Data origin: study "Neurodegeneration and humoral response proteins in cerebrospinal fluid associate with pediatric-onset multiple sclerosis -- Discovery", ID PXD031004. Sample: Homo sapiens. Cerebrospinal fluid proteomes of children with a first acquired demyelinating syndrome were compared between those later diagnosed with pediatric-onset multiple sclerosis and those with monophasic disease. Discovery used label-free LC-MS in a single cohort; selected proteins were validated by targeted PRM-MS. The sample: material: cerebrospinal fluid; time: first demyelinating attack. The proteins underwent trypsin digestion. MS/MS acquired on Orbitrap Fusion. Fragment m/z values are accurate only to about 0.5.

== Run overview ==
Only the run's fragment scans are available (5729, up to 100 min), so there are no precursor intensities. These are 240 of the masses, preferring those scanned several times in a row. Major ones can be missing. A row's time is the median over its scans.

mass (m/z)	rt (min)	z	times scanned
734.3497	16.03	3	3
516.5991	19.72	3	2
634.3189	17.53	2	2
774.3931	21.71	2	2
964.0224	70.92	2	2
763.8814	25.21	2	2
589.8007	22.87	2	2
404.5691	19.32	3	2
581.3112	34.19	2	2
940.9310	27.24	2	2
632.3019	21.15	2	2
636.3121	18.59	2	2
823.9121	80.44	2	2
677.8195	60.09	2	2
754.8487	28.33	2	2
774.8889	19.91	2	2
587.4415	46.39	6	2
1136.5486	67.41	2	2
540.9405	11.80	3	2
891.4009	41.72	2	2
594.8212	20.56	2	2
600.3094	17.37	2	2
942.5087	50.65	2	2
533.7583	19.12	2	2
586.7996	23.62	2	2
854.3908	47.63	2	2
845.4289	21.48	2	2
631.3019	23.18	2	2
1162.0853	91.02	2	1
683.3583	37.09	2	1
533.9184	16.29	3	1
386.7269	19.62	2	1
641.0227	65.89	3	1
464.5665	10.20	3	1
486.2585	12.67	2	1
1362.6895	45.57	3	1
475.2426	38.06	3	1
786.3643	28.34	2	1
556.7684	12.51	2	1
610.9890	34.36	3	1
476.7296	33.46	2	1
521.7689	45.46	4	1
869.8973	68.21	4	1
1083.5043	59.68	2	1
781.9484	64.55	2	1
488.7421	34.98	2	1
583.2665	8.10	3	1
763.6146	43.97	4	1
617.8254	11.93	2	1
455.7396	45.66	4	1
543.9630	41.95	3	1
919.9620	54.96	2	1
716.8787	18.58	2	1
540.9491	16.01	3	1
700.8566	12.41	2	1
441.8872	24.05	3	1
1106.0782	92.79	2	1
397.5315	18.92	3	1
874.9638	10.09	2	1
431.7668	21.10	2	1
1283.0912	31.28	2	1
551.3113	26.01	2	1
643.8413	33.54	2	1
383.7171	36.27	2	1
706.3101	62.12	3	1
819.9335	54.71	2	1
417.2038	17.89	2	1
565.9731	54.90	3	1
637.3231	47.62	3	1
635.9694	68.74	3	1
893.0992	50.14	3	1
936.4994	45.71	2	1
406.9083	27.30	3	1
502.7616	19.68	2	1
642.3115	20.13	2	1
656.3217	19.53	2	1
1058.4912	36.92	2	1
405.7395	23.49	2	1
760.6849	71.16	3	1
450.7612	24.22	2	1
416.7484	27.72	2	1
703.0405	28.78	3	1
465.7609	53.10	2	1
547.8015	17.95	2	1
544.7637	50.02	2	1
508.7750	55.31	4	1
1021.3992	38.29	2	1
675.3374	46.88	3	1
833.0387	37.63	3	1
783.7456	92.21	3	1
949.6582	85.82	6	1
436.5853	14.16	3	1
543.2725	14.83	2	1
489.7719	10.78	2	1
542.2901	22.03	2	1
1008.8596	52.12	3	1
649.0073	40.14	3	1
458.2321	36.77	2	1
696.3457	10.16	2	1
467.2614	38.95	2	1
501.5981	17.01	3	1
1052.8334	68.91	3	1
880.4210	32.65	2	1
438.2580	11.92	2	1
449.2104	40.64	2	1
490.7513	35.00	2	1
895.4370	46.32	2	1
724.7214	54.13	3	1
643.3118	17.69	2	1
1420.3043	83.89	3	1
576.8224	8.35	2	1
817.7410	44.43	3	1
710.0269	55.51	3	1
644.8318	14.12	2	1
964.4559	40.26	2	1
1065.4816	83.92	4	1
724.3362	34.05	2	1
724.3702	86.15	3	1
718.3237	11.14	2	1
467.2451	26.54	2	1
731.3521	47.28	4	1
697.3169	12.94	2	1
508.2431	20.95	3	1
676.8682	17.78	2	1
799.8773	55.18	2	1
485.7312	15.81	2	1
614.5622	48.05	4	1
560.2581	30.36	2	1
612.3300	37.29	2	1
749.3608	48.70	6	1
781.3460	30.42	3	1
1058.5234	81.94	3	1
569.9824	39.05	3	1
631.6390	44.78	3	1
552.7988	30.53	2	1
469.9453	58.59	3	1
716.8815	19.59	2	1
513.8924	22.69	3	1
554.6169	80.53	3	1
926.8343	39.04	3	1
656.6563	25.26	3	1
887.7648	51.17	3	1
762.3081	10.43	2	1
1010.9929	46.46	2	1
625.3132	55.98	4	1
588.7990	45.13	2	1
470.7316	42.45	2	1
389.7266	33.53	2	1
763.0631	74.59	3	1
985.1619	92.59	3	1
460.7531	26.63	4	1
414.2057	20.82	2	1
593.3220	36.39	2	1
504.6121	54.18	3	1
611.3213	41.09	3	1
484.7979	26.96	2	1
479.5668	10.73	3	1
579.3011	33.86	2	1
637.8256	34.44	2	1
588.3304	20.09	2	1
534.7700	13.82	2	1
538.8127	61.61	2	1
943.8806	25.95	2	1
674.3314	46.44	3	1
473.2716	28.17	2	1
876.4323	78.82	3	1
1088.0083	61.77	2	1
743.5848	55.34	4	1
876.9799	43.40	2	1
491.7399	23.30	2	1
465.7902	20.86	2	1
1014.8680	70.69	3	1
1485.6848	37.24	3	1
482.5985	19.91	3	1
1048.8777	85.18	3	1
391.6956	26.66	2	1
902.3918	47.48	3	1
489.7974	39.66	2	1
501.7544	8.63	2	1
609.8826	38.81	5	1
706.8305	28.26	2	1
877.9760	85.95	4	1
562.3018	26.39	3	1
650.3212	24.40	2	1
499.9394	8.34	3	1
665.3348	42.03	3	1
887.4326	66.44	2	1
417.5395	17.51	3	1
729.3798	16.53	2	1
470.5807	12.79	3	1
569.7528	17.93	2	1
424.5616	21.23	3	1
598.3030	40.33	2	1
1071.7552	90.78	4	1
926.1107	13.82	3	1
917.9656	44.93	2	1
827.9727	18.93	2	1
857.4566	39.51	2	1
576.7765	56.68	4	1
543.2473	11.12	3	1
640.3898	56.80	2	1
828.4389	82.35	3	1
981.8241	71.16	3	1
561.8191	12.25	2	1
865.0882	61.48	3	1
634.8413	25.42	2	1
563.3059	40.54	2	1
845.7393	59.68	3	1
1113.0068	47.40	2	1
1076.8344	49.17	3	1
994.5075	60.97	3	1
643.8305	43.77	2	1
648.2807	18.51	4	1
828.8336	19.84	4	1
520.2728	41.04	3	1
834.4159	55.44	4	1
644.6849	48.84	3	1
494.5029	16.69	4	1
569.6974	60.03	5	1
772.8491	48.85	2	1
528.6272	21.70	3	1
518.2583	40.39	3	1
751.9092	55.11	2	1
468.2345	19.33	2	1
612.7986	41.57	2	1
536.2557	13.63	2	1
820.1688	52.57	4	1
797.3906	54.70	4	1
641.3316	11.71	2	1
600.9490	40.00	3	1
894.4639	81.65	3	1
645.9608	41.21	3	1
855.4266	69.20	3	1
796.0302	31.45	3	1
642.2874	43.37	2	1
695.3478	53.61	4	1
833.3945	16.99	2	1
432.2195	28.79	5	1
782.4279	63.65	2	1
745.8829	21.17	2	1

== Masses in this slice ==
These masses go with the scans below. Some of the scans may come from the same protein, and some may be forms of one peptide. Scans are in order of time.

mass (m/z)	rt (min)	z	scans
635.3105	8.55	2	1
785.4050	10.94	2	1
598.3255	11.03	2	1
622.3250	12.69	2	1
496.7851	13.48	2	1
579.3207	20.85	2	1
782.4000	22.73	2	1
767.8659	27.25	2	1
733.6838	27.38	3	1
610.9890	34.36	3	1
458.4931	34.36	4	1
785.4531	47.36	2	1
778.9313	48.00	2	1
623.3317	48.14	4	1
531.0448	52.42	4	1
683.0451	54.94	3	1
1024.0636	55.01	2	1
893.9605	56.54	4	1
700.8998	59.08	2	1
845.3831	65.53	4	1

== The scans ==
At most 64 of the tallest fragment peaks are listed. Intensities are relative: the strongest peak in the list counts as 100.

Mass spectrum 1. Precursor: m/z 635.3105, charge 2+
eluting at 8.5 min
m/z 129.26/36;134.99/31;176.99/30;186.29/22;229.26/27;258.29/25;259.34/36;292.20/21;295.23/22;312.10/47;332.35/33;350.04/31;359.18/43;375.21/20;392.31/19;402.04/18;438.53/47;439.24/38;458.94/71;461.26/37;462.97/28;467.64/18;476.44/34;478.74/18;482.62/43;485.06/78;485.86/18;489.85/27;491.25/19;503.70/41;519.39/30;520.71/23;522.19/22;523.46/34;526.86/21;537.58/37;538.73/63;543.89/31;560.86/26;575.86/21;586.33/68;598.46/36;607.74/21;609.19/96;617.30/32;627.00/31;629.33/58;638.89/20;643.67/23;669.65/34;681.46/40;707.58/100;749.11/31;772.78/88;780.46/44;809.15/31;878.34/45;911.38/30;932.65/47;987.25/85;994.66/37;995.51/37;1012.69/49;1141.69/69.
Suggested sequence: QETELNGGFFK
Posterior probability: 95%
Protein: Protein crumbs homolog 1 (CRB1, P82279)
Fragment assignments: y10 = 1141.69 | y9 = 1012.69 | b3 = 359.18 | y1-H2O = 129.26 | y6 = 669.65 | y8 = 911.38 | b2 = 258.29

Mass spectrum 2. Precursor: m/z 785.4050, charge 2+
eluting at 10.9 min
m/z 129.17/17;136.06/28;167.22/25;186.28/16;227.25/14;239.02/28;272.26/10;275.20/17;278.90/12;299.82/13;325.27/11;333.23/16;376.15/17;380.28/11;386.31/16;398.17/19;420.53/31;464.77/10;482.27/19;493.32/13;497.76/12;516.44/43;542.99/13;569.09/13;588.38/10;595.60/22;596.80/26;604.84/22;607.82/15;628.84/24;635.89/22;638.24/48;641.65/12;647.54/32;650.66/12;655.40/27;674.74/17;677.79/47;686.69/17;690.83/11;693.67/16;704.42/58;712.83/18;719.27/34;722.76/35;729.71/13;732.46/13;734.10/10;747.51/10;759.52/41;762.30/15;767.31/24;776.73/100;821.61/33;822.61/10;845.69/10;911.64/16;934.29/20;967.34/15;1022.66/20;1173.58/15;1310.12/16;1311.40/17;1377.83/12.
Suggested sequence: YPHTHLVHQANPR
Posterior probability: 99%
Protein: Growth/differentiation factor 8 (MSTN, O14793)
Fragment assignments: precursor-H2O++ = 776.73 | y6 = 722.76 | y7 = 821.61 | y11++ = 655.40 | y8 = 934.29 | b3 = 398.17 | y3 = 386.31 | b8-H2O = 967.34 | b3-H2O = 380.28 | y2 = 272.26 | y7 13C = 822.61

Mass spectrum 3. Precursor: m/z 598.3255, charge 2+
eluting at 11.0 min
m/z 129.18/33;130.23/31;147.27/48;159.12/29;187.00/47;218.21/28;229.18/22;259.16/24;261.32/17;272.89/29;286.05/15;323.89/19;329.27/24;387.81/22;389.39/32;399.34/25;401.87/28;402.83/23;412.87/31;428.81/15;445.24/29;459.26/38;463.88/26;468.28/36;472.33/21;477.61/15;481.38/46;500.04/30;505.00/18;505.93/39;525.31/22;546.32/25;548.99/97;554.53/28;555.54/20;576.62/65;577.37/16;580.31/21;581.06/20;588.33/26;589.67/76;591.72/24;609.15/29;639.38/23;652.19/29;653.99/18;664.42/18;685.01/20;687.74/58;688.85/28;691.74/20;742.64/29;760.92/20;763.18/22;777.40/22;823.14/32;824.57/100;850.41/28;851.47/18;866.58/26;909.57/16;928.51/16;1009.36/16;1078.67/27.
Suggested sequence: VSGQHVEIQAK
Posterior probability: 99%
Protein: Repulsive guidance molecule A (RGMA, Q96B86)
Fragment assignments: y7 = 824.57 | y10++ = 548.99 | precursor-H2O++ = 589.67 | y6 = 687.74 | y1 = 147.27 | b2 = 187.00 | y4 = 459.26 | y1-H2O = 129.18 | y7++ = 412.87 | a2 = 159.12 | b8 = 850.41 | y6 13C = 688.85 | y2 = 218.21 | y10-H2O = 1078.67 | y5 = 588.33 | y3-NH3 = 329.27 | b8 13C = 851.47

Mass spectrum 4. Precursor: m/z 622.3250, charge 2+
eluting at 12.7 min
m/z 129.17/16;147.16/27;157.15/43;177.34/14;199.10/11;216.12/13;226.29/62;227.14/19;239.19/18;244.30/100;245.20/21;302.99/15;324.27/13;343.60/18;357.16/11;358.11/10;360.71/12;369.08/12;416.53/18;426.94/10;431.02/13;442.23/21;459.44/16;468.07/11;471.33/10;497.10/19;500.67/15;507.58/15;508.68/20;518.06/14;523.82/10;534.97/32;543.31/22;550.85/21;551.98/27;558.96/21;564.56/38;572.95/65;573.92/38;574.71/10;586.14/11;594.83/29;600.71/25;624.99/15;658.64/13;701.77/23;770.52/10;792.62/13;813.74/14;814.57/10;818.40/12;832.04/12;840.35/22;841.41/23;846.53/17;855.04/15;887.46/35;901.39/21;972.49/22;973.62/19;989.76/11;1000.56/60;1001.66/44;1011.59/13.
Suggested sequence: WRKDDGELPK
Posterior probability: 99%
Protein: Roundabout homolog 1 (ROBO1, Q9Y6N7)
Fragment assignments: y2 = 244.30 | y2-H2O = 226.29 | b8 = 1000.56 | b8 13C = 1001.66 | b7 = 887.46 | y1 = 147.16 | y5 = 543.31 | y8 = 901.39 | y1-H2O = 129.17 | y3 = 357.16 | b3 = 471.33

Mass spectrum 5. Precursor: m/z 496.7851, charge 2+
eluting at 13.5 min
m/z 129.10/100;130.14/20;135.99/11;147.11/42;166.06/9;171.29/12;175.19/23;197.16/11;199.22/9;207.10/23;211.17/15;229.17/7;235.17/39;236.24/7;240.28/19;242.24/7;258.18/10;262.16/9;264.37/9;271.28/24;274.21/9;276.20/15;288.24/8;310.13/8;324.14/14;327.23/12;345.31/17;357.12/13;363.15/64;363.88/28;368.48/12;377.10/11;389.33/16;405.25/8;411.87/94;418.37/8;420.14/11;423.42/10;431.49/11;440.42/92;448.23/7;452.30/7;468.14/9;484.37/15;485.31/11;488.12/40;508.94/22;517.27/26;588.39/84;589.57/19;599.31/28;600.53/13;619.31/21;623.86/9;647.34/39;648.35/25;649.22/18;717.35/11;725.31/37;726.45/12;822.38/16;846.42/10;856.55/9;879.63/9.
Suggested sequence: LGPHAQLTR
Posterior probability: 99%
Protein: VPS10 domain-containing receptor SorCS2 (SORCS2, Q96PQ0)
Fragment assignments: y7++ = 411.87 | y8++ = 440.42 | y5 = 588.39 | y6++ = 363.15 | precursor-H2O++ = 488.12 | y6 = 725.31 | y4 = 517.27 | y1 = 175.19 | a3 = 240.28 | y5 13C = 589.57 | y3 = 389.33 | y7 = 822.38 | y2 = 276.20 | b2 = 171.29 | y6 13C = 726.45 | b7 = 717.35 | y2-H2O = 258.18 | y8 = 879.63 | b4 = 405.25 | a5 = 448.23

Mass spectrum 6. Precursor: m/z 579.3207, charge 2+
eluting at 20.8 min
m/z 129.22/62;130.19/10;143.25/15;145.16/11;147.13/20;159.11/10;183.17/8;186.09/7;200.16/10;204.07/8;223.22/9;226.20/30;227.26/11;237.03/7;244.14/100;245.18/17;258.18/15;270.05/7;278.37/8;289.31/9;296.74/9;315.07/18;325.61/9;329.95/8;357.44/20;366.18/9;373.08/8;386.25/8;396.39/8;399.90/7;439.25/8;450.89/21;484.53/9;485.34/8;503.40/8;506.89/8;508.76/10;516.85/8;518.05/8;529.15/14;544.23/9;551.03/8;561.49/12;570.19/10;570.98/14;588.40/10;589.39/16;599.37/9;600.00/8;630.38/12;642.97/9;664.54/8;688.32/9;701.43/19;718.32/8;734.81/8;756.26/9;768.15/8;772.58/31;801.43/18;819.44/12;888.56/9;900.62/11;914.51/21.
Suggested sequence: AADKAAC[Carbamidomethyl]LLPK
Posterior probability: 99%
Protein: Albumin (ALB, P02768)
Fragment assignments: y2 = 244.14 | y1-H2O = 129.22 | y7 = 772.58 | y2-H2O = 226.20 | y8++ = 450.89 | b9 = 914.51 | y1 = 147.13 | y6 = 701.43 | b8 = 801.43 | b2 = 143.25 | b3 = 258.18 | y5 = 630.38 | y8 = 900.62 | b7 = 688.32 | b5-H2O = 439.25 | b4 = 386.25

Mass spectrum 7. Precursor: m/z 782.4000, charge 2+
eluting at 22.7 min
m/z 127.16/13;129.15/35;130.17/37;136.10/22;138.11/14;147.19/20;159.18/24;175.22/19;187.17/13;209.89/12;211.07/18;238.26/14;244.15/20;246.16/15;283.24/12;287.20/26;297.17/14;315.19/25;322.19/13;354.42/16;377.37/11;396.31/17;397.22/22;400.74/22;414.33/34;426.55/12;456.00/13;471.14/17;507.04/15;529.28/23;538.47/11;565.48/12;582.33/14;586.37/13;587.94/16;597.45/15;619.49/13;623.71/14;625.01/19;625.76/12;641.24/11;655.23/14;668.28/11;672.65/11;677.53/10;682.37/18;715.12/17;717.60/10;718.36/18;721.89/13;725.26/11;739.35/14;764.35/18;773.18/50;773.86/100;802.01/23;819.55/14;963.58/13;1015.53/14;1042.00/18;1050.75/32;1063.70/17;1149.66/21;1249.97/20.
Suggested sequence: SSAEMIVTTLESAPK
Posterior probability: 98%
Protein: Phosphatidylinositol phosphatase PTPRQ (PTPRQ, Q9UMZ3)
Fragment assignments: precursor-H2O++ = 773.86 | y1-NH3 = 130.17 | y1-H2O = 129.15 | y3 = 315.19 | y1 or a2 = 147.19 | y2 = 244.15 | b2 = 175.22 | b7 = 718.36 | b3 = 246.16 | b8 = 819.55 | b10-H2O = 1015.53 | y3-H2O = 297.17 | b6 = 619.49

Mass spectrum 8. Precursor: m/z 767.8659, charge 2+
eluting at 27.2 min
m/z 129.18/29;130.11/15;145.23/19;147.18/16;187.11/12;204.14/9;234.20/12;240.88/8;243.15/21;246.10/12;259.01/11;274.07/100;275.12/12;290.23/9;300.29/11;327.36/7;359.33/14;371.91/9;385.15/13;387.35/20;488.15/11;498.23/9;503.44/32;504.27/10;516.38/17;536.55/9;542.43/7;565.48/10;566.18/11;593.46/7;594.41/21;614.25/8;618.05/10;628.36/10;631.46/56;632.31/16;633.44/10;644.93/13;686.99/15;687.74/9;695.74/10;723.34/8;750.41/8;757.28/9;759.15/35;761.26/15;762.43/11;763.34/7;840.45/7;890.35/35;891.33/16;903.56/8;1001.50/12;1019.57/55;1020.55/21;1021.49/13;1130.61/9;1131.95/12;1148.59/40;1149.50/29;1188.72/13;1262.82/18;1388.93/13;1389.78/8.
Suggested sequence: SGELEQ[Deamidated]EEERLSK
Posterior probability: 98%
Protein: Chromogranin-A (CHGA, P10645)
Fragment assignments: b3 = 274.07 | y10++ = 631.46 | y8 = 1019.57 | y9 = 1148.59 | precursor-H2O++ = 759.15 | y7 = 890.35 | y4 = 503.44 | y9 13C = 1149.50 | y1-H2O = 129.18 | y8 13C = 1020.55 | b4 = 387.35 | b2 = 145.23 | b5 = 516.38 | y7 13C = 891.33 | y1 = 147.18 | y6 = 761.26 | a4 = 359.33 | b10 = 1188.72 | y8-H2O = 1001.50 | a3 = 246.10 | y2 = 234.20 | b6-NH3 = 628.36 | y4 13C = 504.27 | b7-NH3 = 757.28 | b5-H2O = 498.23 | y9-H2O = 1130.61 | b8 = 903.56 | y5-H2O = 614.25

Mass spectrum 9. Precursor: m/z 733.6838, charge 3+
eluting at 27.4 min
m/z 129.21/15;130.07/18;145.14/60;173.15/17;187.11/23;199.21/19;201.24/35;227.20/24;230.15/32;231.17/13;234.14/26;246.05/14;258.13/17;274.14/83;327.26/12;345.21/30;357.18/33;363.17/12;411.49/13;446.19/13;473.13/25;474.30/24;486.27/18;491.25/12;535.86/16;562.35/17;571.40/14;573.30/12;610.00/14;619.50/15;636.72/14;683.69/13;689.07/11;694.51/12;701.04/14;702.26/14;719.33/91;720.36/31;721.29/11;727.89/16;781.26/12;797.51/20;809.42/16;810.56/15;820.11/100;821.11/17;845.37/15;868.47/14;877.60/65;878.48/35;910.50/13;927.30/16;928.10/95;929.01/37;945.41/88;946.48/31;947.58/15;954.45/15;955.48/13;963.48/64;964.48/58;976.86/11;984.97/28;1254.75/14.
Suggested sequence: SGEATDGARPQALPEPMQESK
Posterior probability: 99%
Protein: Chromogranin-A (CHGA, P10645)
Fragment assignments: y15++ = 820.11 | y17++ = 928.10 | y6 = 719.33 | y8 = 945.41 | b3 = 274.14 | y16++ = 877.60 | y18++ = 963.48 | b2 = 145.14 | y6 13C = 720.36 | y8 13C = 946.48 | y2 = 234.14 | y1-NH3 = 130.07 | b12-H2O++ = 562.35 | b11++ = 535.86 | precursor-H2O+++ = 727.89 | b9 = 845.37 | y18-H2O++ = 954.45 | y16-H2O++ = 868.47 | a3 or y4++ = 246.05 | b12++ = 571.40 | b13 = 1254.75 | b5 = 446.19 | y3 = 363.17 | y4 = 491.25

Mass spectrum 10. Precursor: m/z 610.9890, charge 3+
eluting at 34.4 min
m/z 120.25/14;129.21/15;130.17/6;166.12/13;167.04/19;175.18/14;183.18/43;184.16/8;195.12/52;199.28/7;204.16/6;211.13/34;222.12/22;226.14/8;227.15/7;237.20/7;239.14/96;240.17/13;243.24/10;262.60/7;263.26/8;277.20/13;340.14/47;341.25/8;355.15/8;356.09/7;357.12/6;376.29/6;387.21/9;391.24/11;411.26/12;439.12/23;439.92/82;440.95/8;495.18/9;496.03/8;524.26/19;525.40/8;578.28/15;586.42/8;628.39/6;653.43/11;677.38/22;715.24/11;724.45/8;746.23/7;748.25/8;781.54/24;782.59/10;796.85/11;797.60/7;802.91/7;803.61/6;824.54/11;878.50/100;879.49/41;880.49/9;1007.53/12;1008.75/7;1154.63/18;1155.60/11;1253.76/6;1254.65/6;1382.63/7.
Suggested sequence: THPIEVFEPGAEHIVR
Posterior probability: 99%
Protein: Neural cell adhesion molecule L1-like protein (CHL1, O00533)
Fragment assignments: y8 = 878.50 | b2 = 239.14 | y8++ = 439.92 | y8 13C = 879.49 | a2 = 211.13 | y7 = 781.54 | b2-NH3 = 222.12 | b6 = 677.38 | y4 = 524.26 | y10 = 1154.63 | b5 = 578.28 | y1 = 175.18 | y9 = 1007.53 | y5 = 653.43 | b7 = 824.54 | y10 13C = 1155.60 | y14++ = 796.85 | y7++ = 391.24 | y7 13C = 782.59 | y3 = 387.21 | y4 13C = 525.40 | y6 = 724.45 | y12 = 1382.63 | y4++ = 262.60 | y11 = 1253.76 | y11 13C = 1254.65

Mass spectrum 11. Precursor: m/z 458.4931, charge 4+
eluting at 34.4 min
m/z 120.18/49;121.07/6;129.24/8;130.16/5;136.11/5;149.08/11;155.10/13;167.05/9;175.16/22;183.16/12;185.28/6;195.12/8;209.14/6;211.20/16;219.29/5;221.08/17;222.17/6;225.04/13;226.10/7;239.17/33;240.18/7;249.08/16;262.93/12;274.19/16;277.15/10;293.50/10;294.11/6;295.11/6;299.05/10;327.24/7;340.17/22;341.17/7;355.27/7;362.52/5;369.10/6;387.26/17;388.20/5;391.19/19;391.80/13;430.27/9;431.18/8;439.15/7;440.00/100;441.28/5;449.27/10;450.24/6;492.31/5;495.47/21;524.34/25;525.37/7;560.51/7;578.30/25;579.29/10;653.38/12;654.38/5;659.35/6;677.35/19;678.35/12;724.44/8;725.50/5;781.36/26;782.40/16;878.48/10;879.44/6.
The same neutral mass as scan 10, at another charge and at about the same time. Recurring here: scan 10's y4, y4++, y5, y6, y7, y7++, y8 and y8++.
Suggested sequence: THPIEVFEPGAEHIVR
Posterior probability: 99%
Protein: Neural cell adhesion molecule L1-like protein (CHL1, O00533)
Fragment assignments: y8++ = 440.00 | immonium F = 120.18 | b2 = 239.17 | y7 = 781.36 | b5 = 578.30 | y4 = 524.34 | y1 = 175.16 | y9-H2O++ = 495.47 | y7++ = 391.19 | b6 = 677.35 | y3 = 387.26 | b2-H2O = 221.08 | a2 = 211.20 | y2 = 274.19 | y7 13C = 782.40 | b4++ = 225.04 | y4++ = 262.93 | y5 = 653.38 | y8 = 878.48 | b4 = 449.27 | b5 13C = 579.29 | y6 = 724.44 | y4 13C = 525.37 | y5++ = 327.24 | b6-H2O = 659.35 | y8 13C = 879.44 | y3 13C = 388.20

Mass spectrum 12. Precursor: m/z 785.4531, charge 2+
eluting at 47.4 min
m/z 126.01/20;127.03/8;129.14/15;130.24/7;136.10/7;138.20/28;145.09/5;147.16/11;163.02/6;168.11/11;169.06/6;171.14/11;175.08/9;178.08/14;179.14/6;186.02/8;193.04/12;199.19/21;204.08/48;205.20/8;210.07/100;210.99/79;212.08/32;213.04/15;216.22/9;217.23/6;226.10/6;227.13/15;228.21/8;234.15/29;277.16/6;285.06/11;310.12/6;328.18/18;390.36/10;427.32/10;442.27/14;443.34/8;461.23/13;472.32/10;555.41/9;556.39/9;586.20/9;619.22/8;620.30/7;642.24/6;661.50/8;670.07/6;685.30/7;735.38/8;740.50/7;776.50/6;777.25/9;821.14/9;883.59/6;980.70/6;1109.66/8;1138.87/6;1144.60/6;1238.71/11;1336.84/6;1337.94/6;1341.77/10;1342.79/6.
Suggested sequence: GILALRDVAAEAGVSK
Posterior probability: 99%
Protein: Cartilage acidic protein 1 (CRTAC1, Q9NQ79)
Fragment assignments: y2 = 234.15 | y1-H2O = 129.14 | y5 = 461.23 | b2 = 171.14 | y1 = 147.16 | y4 = 390.36 | y2-H2O = 216.22 | b11++ = 555.41 | b11 = 1109.66 | y7 = 661.50 | b10 = 980.70 | b14 13C = 1337.94 | b14 = 1336.84 | precursor-H2O++ = 776.50

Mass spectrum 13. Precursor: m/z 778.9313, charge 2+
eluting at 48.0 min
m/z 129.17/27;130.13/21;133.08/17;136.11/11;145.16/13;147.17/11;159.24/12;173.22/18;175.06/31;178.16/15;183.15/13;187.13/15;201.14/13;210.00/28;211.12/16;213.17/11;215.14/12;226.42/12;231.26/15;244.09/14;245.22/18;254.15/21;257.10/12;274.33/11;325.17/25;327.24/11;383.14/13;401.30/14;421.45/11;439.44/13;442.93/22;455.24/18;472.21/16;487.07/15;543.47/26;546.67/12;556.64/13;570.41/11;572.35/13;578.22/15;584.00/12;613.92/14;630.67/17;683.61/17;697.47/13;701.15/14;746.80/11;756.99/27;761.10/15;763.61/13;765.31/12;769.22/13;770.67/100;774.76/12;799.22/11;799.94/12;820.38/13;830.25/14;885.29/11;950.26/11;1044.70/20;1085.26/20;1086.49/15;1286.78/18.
Suggested sequence: NRELTITWAPLSR
Posterior probability: 99%
Protein: Contactin-1 (CNTN1, Q12860)
Fragment assignments: y1 = 175.06 | y5 = 543.47 | b2-NH3 = 254.15 | y9 = 1044.70 | y4-NH3 = 455.24 | y2-NH3 = 245.22 | y11 = 1286.78 | y4 = 472.21 | y2-H2O = 244.09 | b3-NH3 = 383.14 | immonium W = 159.24

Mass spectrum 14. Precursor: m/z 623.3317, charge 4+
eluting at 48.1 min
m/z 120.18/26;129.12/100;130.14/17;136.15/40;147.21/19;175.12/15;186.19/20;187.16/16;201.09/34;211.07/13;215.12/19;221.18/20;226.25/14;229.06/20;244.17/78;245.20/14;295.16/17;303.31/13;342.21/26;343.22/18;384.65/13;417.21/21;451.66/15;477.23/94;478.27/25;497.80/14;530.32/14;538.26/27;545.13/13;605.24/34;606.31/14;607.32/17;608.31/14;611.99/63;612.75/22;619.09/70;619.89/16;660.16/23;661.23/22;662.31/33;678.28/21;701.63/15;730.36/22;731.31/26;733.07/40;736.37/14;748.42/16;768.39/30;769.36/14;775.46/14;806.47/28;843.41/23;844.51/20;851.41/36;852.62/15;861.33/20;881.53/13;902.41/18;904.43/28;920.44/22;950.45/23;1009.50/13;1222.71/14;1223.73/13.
Suggested sequence: EPAHLMSLFGGKPMIIYKGGTSR
Posterior probability: 99%
Protein: Gelsolin (GSN, P06396)
Fragment assignments: y5 = 477.23 | y2-H2O = 244.17 | precursor-H2O++++ = 619.09 | y11++ = 611.99 | y14++ = 733.07 | immonium Y = 136.15 | y6 = 605.24 | y7 = 768.39 | y15++ = 806.47 | y15+++ = 538.26 | immonium F = 120.18 | y5 13C = 478.27 | b4-H2O = 417.21 | b8-H2O = 861.33 | b7-H2O = 748.42 | y1 = 175.12 | y9++ = 497.80 | y11 = 1222.71 | y7 13C = 769.36 | b5-H2O = 530.32 | y6 13C = 606.31 | y6++ = 303.31 | y8 = 881.53 | y7++ = 384.65 | y11 13C = 1223.73

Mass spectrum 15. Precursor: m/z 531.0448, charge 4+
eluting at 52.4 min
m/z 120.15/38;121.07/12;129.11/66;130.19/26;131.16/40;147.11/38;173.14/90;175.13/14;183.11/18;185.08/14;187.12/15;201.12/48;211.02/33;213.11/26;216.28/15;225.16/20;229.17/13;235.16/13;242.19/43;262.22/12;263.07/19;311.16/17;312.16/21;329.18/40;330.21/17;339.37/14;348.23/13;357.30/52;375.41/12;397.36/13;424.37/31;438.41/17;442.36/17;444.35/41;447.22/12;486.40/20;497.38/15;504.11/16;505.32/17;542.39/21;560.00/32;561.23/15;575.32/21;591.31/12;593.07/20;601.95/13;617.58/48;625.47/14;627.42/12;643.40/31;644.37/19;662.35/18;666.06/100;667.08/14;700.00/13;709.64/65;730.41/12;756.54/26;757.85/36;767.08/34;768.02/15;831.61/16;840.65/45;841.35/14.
Suggested sequence: LQSLFDSPDFSKITGKPIK
Posterior probability: 99%
Protein: Pigment epithelium-derived factor (SERPINF1, P36955)
Fragment assignments: y12++ = 666.06 | y1-H2O = 129.11 | y13++ = 709.64 | y3 = 357.30 | y11++ = 617.58 | y15++ = 840.65 | b2 = 242.19 | y12+++ = 444.35 | b3 = 329.18 | y1 = 147.11 | immonium F = 120.15 | y14++ = 767.08 | y10++ = 560.00 | y6 = 643.40 | y7 = 756.54 | y5 = 542.39 | b3-NH3 = 312.16 | y9++ = 486.40 | b2-NH3 = 225.16 | b3-H2O = 311.16 | b4 = 442.36

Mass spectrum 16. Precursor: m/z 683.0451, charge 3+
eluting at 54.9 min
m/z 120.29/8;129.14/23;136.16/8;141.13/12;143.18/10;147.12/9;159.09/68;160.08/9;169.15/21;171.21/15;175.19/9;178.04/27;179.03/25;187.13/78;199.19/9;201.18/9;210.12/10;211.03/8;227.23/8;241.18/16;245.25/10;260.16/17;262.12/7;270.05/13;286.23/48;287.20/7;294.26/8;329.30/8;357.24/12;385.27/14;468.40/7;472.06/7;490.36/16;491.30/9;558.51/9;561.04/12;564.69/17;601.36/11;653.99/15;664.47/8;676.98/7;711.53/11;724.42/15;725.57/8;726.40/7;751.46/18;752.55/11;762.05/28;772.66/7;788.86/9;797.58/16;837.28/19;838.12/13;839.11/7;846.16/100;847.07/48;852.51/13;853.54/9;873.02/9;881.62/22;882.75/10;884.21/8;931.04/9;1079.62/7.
Suggested sequence: SVVAPATDGGLNLTSTFLRK
Posterior probability: 99%
Protein: Prostaglandin-H2 D-isomerase (PTGDS, P41222)
Fragment assignments: y16++ = 846.16 | b2 = 187.13 | a2 = 159.09 | b3 = 286.23 | y14++ = 762.05 | y1-H2O = 129.14 | y17++ = 881.62 | b2-H2O = 169.15 | y6 = 751.46 | y15++ = 797.58 | y12++ = 653.99 | y7 = 852.51 | b4 = 357.24 | y13++ = 711.53 | y6 13C = 752.55 | y18++ = 931.04 | y1 = 147.12 | y7 13C = 853.54 | y5 = 664.47 | a4 = 329.30 | immonium F = 120.29 | y9 = 1079.62

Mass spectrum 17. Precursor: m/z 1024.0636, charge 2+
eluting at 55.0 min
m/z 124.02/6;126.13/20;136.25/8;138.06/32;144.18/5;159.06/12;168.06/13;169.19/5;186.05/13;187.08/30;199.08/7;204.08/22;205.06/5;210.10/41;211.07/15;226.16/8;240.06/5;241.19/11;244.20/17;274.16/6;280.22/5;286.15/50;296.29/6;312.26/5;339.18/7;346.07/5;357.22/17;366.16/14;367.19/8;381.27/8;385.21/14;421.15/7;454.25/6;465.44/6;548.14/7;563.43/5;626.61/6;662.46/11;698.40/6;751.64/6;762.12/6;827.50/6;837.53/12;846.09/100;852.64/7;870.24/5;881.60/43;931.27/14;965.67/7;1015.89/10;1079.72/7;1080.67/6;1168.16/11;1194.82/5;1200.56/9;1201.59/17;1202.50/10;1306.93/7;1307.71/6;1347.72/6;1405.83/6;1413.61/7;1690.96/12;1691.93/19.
Same neutral mass as scan 16, in a different charge state and at about the same time. Shared peaks include that scan's b4, y6, y7, y9, y14++, y16++, y17++ and y18++.
Suggested sequence: SVVAPATDGGLNLTSTFLRK
Posterior probability: 99%
Protein: Prostaglandin-H2 D-isomerase (PTGDS, P41222)
Fragment assignments: y16++ = 846.09 | b3 = 286.15 | y17++ = 881.60 | b2 = 187.08 | b4 = 357.22 | y18++ = 931.27 | a2 = 159.06 | y16 = 1690.96 | precursor-NH3++ = 1015.89 | y9 = 1079.72 | b4-H2O = 339.18 | y7 = 852.64 | y8 = 965.67 | y12 = 1306.93 | y6 = 751.64 | a10 = 827.50 | y14++ = 762.12 | b5 = 454.25 | y9 13C = 1080.67 | y4 = 563.43

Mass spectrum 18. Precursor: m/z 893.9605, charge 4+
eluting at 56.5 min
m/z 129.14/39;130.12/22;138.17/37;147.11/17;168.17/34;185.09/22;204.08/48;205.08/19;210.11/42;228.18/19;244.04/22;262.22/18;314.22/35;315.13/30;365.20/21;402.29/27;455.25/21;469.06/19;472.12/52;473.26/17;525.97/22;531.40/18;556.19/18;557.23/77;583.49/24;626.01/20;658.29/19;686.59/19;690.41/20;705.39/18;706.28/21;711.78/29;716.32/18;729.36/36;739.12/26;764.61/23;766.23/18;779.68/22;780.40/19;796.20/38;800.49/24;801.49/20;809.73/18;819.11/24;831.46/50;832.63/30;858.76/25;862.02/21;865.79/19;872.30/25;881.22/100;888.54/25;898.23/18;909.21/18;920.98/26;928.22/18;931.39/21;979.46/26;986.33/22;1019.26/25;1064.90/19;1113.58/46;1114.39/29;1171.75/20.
Suggested sequence: VKAFNNKGDGPYSLVAVINSAQDAPSEAPTEVGVK
Posterior probability: 90%
Protein: Contactin-1 (CNTN1, Q12860)
Fragment assignments: b17++ = 881.22 | y11++ = 557.23 | b16++ = 831.46 | y11 = 1113.58 | b2-H2O = 210.11 | y1-H2O = 129.14 | b15++ = 796.20 | y7 = 729.36 | y11 13C = 1114.39 | y4 = 402.29 | y8 = 800.49 | y7++ = 365.20 | b2 = 228.18 | y5 = 531.40 | b21+++ = 716.32 | y1 = 147.11

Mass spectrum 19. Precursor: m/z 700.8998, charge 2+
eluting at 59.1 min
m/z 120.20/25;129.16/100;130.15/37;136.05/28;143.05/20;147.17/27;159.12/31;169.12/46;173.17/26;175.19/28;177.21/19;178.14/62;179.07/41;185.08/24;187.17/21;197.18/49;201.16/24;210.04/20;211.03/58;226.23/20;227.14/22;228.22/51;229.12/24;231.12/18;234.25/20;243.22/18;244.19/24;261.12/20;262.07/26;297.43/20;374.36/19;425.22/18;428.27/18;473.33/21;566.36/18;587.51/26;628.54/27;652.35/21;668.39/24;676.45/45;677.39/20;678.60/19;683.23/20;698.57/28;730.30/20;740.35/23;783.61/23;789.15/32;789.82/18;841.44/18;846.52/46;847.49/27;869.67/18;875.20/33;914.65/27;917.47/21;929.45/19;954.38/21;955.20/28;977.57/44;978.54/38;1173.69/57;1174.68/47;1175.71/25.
Suggested sequence: VQPVMGISLTLSR
Posterior probability: 99%
Protein: Transmembrane protein 132A (TMEM132A, Q24JP5)
Fragment assignments: y11 = 1173.69 | b2 = 228.22 | y11 13C = 1174.68 | y8 = 846.52 | y6 = 676.45 | y9 = 977.57 | y1 = 175.19 | y8 13C = 847.49 | y2 = 262.07 | y11++ = 587.51 | y2-H2O = 244.19 | y6 13C = 677.39

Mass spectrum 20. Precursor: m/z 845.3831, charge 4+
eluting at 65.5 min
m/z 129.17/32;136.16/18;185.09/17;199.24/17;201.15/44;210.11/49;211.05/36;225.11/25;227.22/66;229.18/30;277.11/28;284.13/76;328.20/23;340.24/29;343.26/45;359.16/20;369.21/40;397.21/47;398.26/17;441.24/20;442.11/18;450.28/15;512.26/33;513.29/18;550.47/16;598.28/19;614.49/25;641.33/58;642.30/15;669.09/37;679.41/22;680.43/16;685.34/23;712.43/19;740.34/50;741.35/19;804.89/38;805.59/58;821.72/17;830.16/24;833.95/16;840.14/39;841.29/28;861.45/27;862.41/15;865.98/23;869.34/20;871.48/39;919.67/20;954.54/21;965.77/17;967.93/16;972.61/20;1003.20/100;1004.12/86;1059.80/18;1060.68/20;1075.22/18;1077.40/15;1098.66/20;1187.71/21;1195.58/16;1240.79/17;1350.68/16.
Suggested sequence: SHCIAEVENDEM[Oxidation]PADLPSLAADFVESKDVCK
Posterior probability: 95%
Protein: Albumin (ALB, P02768)
Fragment assignments: y19++ = 1003.20 | b6 = 641.33 | b7 = 740.34 | y15++ = 804.89 | y19+++ = 669.09 | b5 = 512.26 | y1-H2O = 129.17 | y6++ = 340.24 | y16++ = 861.45 | b2 = 225.11 | b11++ = 614.49 | b3 = 328.20 | y6 = 679.41 | y18++ = 954.54 | b27+++ = 972.61 | b10 = 1098.66 | b4 = 441.24 | b8 = 869.34 | b7 13C = 741.35 | y11 = 1240.79 | b25++ = 1350.68 | b6 13C = 642.30

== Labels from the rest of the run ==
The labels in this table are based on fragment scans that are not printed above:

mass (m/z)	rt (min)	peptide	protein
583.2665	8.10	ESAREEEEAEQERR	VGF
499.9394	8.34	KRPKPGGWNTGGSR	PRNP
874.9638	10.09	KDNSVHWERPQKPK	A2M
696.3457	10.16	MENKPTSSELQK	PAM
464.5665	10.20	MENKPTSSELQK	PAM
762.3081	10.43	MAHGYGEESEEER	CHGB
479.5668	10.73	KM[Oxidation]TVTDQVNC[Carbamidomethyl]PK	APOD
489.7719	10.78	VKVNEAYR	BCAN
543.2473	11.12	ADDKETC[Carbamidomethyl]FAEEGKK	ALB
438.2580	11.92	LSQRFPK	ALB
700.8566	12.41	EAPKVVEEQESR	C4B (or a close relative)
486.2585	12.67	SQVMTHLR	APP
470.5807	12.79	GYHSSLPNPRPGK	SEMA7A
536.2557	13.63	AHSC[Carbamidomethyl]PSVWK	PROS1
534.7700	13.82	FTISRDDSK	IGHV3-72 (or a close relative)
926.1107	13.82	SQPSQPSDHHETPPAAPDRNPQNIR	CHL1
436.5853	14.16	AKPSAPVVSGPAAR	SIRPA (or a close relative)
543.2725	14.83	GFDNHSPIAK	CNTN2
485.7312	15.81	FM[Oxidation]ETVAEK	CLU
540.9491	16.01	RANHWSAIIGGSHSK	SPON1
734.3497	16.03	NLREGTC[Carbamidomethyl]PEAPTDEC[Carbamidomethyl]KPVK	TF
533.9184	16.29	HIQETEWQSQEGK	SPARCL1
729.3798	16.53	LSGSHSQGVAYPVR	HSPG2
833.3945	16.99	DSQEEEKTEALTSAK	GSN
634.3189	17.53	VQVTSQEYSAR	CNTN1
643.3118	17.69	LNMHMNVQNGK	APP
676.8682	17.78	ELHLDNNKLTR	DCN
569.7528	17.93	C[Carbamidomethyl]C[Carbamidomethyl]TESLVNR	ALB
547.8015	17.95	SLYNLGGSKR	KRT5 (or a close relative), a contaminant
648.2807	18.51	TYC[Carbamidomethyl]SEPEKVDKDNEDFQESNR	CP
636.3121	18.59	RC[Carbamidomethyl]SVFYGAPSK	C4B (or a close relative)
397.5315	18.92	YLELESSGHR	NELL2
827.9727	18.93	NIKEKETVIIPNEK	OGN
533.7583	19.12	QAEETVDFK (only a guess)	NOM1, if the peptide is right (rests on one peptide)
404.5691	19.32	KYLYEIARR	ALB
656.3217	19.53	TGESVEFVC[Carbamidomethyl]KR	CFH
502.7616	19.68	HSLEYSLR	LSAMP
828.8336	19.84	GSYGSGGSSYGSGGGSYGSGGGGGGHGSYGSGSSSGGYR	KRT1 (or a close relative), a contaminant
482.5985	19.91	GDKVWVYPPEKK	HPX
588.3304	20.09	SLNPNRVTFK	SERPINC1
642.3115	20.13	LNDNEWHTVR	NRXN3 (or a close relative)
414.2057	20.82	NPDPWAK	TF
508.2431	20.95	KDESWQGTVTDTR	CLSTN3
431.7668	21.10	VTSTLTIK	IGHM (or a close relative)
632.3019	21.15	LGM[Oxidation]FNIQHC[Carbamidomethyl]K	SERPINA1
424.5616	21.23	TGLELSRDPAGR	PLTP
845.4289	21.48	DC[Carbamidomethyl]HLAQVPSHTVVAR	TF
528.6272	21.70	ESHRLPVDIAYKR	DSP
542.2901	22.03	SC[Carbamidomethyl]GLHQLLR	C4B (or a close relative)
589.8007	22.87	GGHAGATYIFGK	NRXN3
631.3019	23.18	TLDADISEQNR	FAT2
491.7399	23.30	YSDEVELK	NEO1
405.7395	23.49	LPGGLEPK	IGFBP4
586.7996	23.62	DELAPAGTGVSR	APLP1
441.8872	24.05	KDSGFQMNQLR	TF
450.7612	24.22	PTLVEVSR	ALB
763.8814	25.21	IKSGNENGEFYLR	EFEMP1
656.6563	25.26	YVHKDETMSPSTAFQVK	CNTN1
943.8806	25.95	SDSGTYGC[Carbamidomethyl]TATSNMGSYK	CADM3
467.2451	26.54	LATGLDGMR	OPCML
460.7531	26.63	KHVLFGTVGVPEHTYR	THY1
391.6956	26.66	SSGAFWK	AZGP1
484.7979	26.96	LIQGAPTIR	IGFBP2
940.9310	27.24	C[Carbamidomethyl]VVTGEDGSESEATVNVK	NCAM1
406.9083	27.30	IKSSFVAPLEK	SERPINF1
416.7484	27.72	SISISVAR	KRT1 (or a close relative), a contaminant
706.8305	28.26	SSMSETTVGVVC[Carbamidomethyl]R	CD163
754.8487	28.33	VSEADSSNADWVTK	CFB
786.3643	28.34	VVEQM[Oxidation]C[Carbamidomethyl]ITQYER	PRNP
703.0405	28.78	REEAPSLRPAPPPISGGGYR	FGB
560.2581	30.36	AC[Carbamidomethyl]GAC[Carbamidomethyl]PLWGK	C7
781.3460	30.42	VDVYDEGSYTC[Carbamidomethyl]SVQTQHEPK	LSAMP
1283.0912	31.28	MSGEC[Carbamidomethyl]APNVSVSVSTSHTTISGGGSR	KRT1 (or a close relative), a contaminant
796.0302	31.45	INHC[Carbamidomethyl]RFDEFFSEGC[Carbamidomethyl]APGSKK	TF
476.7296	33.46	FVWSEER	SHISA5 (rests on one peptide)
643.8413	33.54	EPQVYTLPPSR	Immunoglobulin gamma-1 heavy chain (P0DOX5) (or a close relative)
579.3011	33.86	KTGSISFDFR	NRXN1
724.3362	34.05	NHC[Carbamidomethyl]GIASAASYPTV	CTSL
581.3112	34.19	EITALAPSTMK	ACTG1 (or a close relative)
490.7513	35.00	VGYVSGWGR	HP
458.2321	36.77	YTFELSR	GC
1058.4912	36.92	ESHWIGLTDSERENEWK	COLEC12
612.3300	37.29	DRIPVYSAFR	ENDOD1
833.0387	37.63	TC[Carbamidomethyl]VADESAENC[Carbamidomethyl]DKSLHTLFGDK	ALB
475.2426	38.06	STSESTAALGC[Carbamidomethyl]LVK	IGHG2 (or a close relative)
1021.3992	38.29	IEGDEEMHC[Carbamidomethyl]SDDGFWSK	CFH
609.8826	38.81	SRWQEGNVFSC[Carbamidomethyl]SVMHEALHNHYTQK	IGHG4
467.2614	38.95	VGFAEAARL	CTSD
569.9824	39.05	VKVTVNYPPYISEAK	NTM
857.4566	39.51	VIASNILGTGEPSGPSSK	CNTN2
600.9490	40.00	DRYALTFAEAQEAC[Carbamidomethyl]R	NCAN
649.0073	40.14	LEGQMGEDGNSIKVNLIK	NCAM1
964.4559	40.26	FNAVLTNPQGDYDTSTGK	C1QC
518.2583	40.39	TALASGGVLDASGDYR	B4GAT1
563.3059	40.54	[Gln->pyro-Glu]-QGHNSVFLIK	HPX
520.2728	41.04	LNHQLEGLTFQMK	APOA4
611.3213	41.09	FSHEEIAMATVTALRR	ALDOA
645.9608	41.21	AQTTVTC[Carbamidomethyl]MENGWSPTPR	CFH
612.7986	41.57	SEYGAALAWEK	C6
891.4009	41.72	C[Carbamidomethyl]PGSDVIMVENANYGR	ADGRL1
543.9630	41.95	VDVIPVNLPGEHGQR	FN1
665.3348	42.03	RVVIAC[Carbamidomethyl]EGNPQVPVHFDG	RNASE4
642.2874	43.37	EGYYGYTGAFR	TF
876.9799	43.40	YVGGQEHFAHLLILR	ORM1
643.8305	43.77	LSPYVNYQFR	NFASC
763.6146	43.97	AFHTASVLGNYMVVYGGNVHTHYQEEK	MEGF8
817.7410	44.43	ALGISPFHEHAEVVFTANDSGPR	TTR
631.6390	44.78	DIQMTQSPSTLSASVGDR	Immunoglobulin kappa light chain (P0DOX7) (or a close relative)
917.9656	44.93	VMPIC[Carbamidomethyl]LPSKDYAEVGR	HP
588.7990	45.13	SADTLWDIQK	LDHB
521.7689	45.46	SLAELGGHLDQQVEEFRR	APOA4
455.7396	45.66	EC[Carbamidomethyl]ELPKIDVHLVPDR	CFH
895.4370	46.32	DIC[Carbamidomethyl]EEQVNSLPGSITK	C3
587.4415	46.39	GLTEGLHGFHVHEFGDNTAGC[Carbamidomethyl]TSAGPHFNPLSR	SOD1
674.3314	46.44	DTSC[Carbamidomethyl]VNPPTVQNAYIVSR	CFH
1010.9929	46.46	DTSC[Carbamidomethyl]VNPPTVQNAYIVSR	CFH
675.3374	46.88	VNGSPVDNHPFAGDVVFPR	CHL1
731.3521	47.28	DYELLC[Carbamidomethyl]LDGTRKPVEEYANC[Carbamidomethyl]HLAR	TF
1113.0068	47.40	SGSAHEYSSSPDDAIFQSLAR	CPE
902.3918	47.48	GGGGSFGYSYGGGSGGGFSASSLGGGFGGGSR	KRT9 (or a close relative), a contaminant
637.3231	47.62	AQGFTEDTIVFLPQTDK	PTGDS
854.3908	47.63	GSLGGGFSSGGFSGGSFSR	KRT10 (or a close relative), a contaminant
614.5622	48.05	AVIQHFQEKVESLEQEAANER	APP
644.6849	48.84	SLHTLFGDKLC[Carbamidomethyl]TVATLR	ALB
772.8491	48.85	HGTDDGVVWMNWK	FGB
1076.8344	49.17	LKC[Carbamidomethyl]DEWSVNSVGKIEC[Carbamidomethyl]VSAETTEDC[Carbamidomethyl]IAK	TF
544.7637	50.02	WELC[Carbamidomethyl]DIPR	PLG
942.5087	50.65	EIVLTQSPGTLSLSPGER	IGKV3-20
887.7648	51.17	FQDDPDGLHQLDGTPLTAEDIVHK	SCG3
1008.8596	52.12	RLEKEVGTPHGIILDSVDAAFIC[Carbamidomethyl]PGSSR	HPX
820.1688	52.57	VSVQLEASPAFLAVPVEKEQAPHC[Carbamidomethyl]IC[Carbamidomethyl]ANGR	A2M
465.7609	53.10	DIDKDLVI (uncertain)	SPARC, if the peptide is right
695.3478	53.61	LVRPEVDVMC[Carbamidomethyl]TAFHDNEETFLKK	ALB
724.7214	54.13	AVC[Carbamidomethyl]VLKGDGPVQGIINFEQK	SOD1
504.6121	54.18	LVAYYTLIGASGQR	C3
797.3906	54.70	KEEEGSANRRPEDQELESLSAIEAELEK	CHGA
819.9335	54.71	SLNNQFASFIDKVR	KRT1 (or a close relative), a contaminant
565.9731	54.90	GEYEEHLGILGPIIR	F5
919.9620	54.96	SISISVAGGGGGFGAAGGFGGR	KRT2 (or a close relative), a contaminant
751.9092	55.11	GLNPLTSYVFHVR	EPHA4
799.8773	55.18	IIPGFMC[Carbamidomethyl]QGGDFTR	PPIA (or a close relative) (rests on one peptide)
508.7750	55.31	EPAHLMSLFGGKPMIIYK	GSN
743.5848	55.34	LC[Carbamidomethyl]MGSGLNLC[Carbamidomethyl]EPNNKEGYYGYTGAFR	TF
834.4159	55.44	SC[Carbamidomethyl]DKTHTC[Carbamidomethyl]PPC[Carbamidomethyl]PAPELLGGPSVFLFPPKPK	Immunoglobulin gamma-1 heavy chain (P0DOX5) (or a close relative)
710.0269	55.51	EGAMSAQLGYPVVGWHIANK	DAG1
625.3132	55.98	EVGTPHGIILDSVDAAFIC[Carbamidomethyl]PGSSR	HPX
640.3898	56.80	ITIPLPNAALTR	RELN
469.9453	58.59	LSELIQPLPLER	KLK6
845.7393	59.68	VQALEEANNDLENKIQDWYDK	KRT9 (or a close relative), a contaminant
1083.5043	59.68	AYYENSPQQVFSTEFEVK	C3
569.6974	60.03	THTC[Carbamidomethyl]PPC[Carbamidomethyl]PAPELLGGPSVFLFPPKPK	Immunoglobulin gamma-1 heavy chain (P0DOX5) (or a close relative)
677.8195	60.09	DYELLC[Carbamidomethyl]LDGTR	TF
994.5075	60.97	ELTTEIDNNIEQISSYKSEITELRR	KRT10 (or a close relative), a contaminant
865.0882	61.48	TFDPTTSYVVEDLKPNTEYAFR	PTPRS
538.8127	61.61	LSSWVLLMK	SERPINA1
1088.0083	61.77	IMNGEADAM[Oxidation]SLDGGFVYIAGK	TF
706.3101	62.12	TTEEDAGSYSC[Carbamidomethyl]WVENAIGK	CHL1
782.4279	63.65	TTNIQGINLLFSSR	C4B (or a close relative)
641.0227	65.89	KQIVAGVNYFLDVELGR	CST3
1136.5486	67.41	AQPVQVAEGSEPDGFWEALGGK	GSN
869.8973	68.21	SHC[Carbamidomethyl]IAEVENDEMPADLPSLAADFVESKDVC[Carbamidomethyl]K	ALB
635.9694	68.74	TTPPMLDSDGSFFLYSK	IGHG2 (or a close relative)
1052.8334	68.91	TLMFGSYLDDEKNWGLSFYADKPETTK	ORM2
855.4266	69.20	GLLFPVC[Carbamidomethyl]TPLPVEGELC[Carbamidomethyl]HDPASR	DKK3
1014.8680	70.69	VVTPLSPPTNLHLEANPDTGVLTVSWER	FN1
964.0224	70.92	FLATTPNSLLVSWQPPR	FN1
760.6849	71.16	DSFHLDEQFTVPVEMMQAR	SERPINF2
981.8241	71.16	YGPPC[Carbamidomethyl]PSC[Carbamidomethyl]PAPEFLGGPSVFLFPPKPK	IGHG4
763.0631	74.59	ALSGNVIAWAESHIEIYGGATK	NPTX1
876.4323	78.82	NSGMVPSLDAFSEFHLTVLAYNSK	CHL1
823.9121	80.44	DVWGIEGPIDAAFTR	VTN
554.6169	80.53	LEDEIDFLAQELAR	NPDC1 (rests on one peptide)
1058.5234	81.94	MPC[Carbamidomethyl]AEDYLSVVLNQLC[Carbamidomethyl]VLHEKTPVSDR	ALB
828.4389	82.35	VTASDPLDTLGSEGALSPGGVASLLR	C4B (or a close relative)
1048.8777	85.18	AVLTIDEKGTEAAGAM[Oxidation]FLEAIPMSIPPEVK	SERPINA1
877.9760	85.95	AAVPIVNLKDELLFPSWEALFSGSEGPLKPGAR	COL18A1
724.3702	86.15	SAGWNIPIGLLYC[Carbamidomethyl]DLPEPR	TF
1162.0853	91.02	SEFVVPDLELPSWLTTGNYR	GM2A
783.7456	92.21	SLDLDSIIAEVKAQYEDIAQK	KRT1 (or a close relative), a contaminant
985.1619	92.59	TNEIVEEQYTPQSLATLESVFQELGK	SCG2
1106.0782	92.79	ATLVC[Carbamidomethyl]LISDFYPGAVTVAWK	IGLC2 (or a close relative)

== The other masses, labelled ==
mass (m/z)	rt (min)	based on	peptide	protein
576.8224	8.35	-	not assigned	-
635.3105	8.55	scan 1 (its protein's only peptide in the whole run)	QETELNGGFFK	CRB1 (rests on one peptide)
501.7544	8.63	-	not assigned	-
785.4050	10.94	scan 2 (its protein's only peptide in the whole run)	YPHTHLVHQANPR	MSTN (rests on one peptide)
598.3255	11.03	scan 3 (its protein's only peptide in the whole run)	VSGQHVEIQAK	RGMA (rests on one peptide)
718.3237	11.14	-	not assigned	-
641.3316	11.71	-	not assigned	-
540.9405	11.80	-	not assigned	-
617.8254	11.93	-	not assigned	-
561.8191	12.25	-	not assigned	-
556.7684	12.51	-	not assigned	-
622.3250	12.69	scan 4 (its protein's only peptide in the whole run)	WRKDDGELPK	ROBO1 (rests on one peptide)
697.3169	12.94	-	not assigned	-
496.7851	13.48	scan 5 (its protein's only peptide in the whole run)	LGPHAQLTR	SORCS2 (rests on one peptide)
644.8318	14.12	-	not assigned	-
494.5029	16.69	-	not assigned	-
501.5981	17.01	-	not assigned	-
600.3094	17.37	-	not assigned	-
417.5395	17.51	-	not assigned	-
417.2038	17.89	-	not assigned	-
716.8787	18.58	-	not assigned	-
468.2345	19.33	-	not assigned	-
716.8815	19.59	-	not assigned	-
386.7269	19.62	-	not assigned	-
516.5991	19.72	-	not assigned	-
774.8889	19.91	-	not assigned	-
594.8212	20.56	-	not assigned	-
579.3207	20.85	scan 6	AADKAAC[Carbamidomethyl]LLPK	ALB
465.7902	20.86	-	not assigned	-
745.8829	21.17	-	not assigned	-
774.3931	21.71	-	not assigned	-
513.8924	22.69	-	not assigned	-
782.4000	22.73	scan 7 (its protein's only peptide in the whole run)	SSAEMIVTTLESAPK	PTPRQ (rests on one peptide)
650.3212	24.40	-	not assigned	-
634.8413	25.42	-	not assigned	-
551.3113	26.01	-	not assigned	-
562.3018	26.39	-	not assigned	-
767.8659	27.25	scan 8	SGELEQ[Deamidated]EEERLSK	CHGA
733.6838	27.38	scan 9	SGEATDGARPQALPEPMQESK	CHGA
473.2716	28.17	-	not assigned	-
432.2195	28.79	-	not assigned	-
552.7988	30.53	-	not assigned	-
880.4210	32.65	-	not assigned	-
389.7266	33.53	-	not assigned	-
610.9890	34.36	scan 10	THPIEVFEPGAEHIVR	CHL1
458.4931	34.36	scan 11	THPIEVFEPGAEHIVR	CHL1
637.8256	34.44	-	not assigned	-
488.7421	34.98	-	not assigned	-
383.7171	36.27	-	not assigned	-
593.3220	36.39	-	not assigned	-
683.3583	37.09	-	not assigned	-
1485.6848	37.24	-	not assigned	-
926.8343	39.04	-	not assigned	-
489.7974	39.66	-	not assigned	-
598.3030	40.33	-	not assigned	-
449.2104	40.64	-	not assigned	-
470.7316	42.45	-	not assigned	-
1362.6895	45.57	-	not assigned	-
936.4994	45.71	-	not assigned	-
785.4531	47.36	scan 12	GILALRDVAAEAGVSK	CRTAC1
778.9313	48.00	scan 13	NRELTITWAPLSR	CNTN1
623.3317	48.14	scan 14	EPAHLMSLFGGKPMIIYKGGTSR	GSN
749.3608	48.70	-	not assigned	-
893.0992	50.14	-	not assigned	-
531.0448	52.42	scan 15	LQSLFDSPDFSKITGKPIK	SERPINF1
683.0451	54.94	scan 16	SVVAPATDGGLNLTSTFLRK	PTGDS
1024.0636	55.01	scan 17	SVVAPATDGGLNLTSTFLRK	PTGDS
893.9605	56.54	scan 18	VKAFNNKGDGPYSLVAVINSAQDAPSEAPTEVGVK	CNTN1
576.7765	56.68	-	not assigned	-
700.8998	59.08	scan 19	VQPVMGISLTLSR	TMEM132A
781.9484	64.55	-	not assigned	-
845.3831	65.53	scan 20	SHCIAEVENDEM[Oxidation]PADLPSLAADFVESKDVCK	ALB
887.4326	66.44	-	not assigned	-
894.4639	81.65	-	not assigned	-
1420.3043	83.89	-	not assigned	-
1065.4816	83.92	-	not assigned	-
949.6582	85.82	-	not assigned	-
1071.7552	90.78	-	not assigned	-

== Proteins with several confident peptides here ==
- Scans 6 and 20: 2 peptides of Albumin (ALB, P02768). These scans cover residues 195-205 and 311-341 of its 609 residues.
- Scans 8 and 9: 2 peptides of Chromogranin-A (CHGA, P10645). These scans cover residues 142-162 and 322-334 of its 457 residues.
- Scans 13 and 18: 2 peptides of Contactin-1 (CNTN1, Q12860). These scans cover residues 720-732 and 784-818 of its 1018 residues.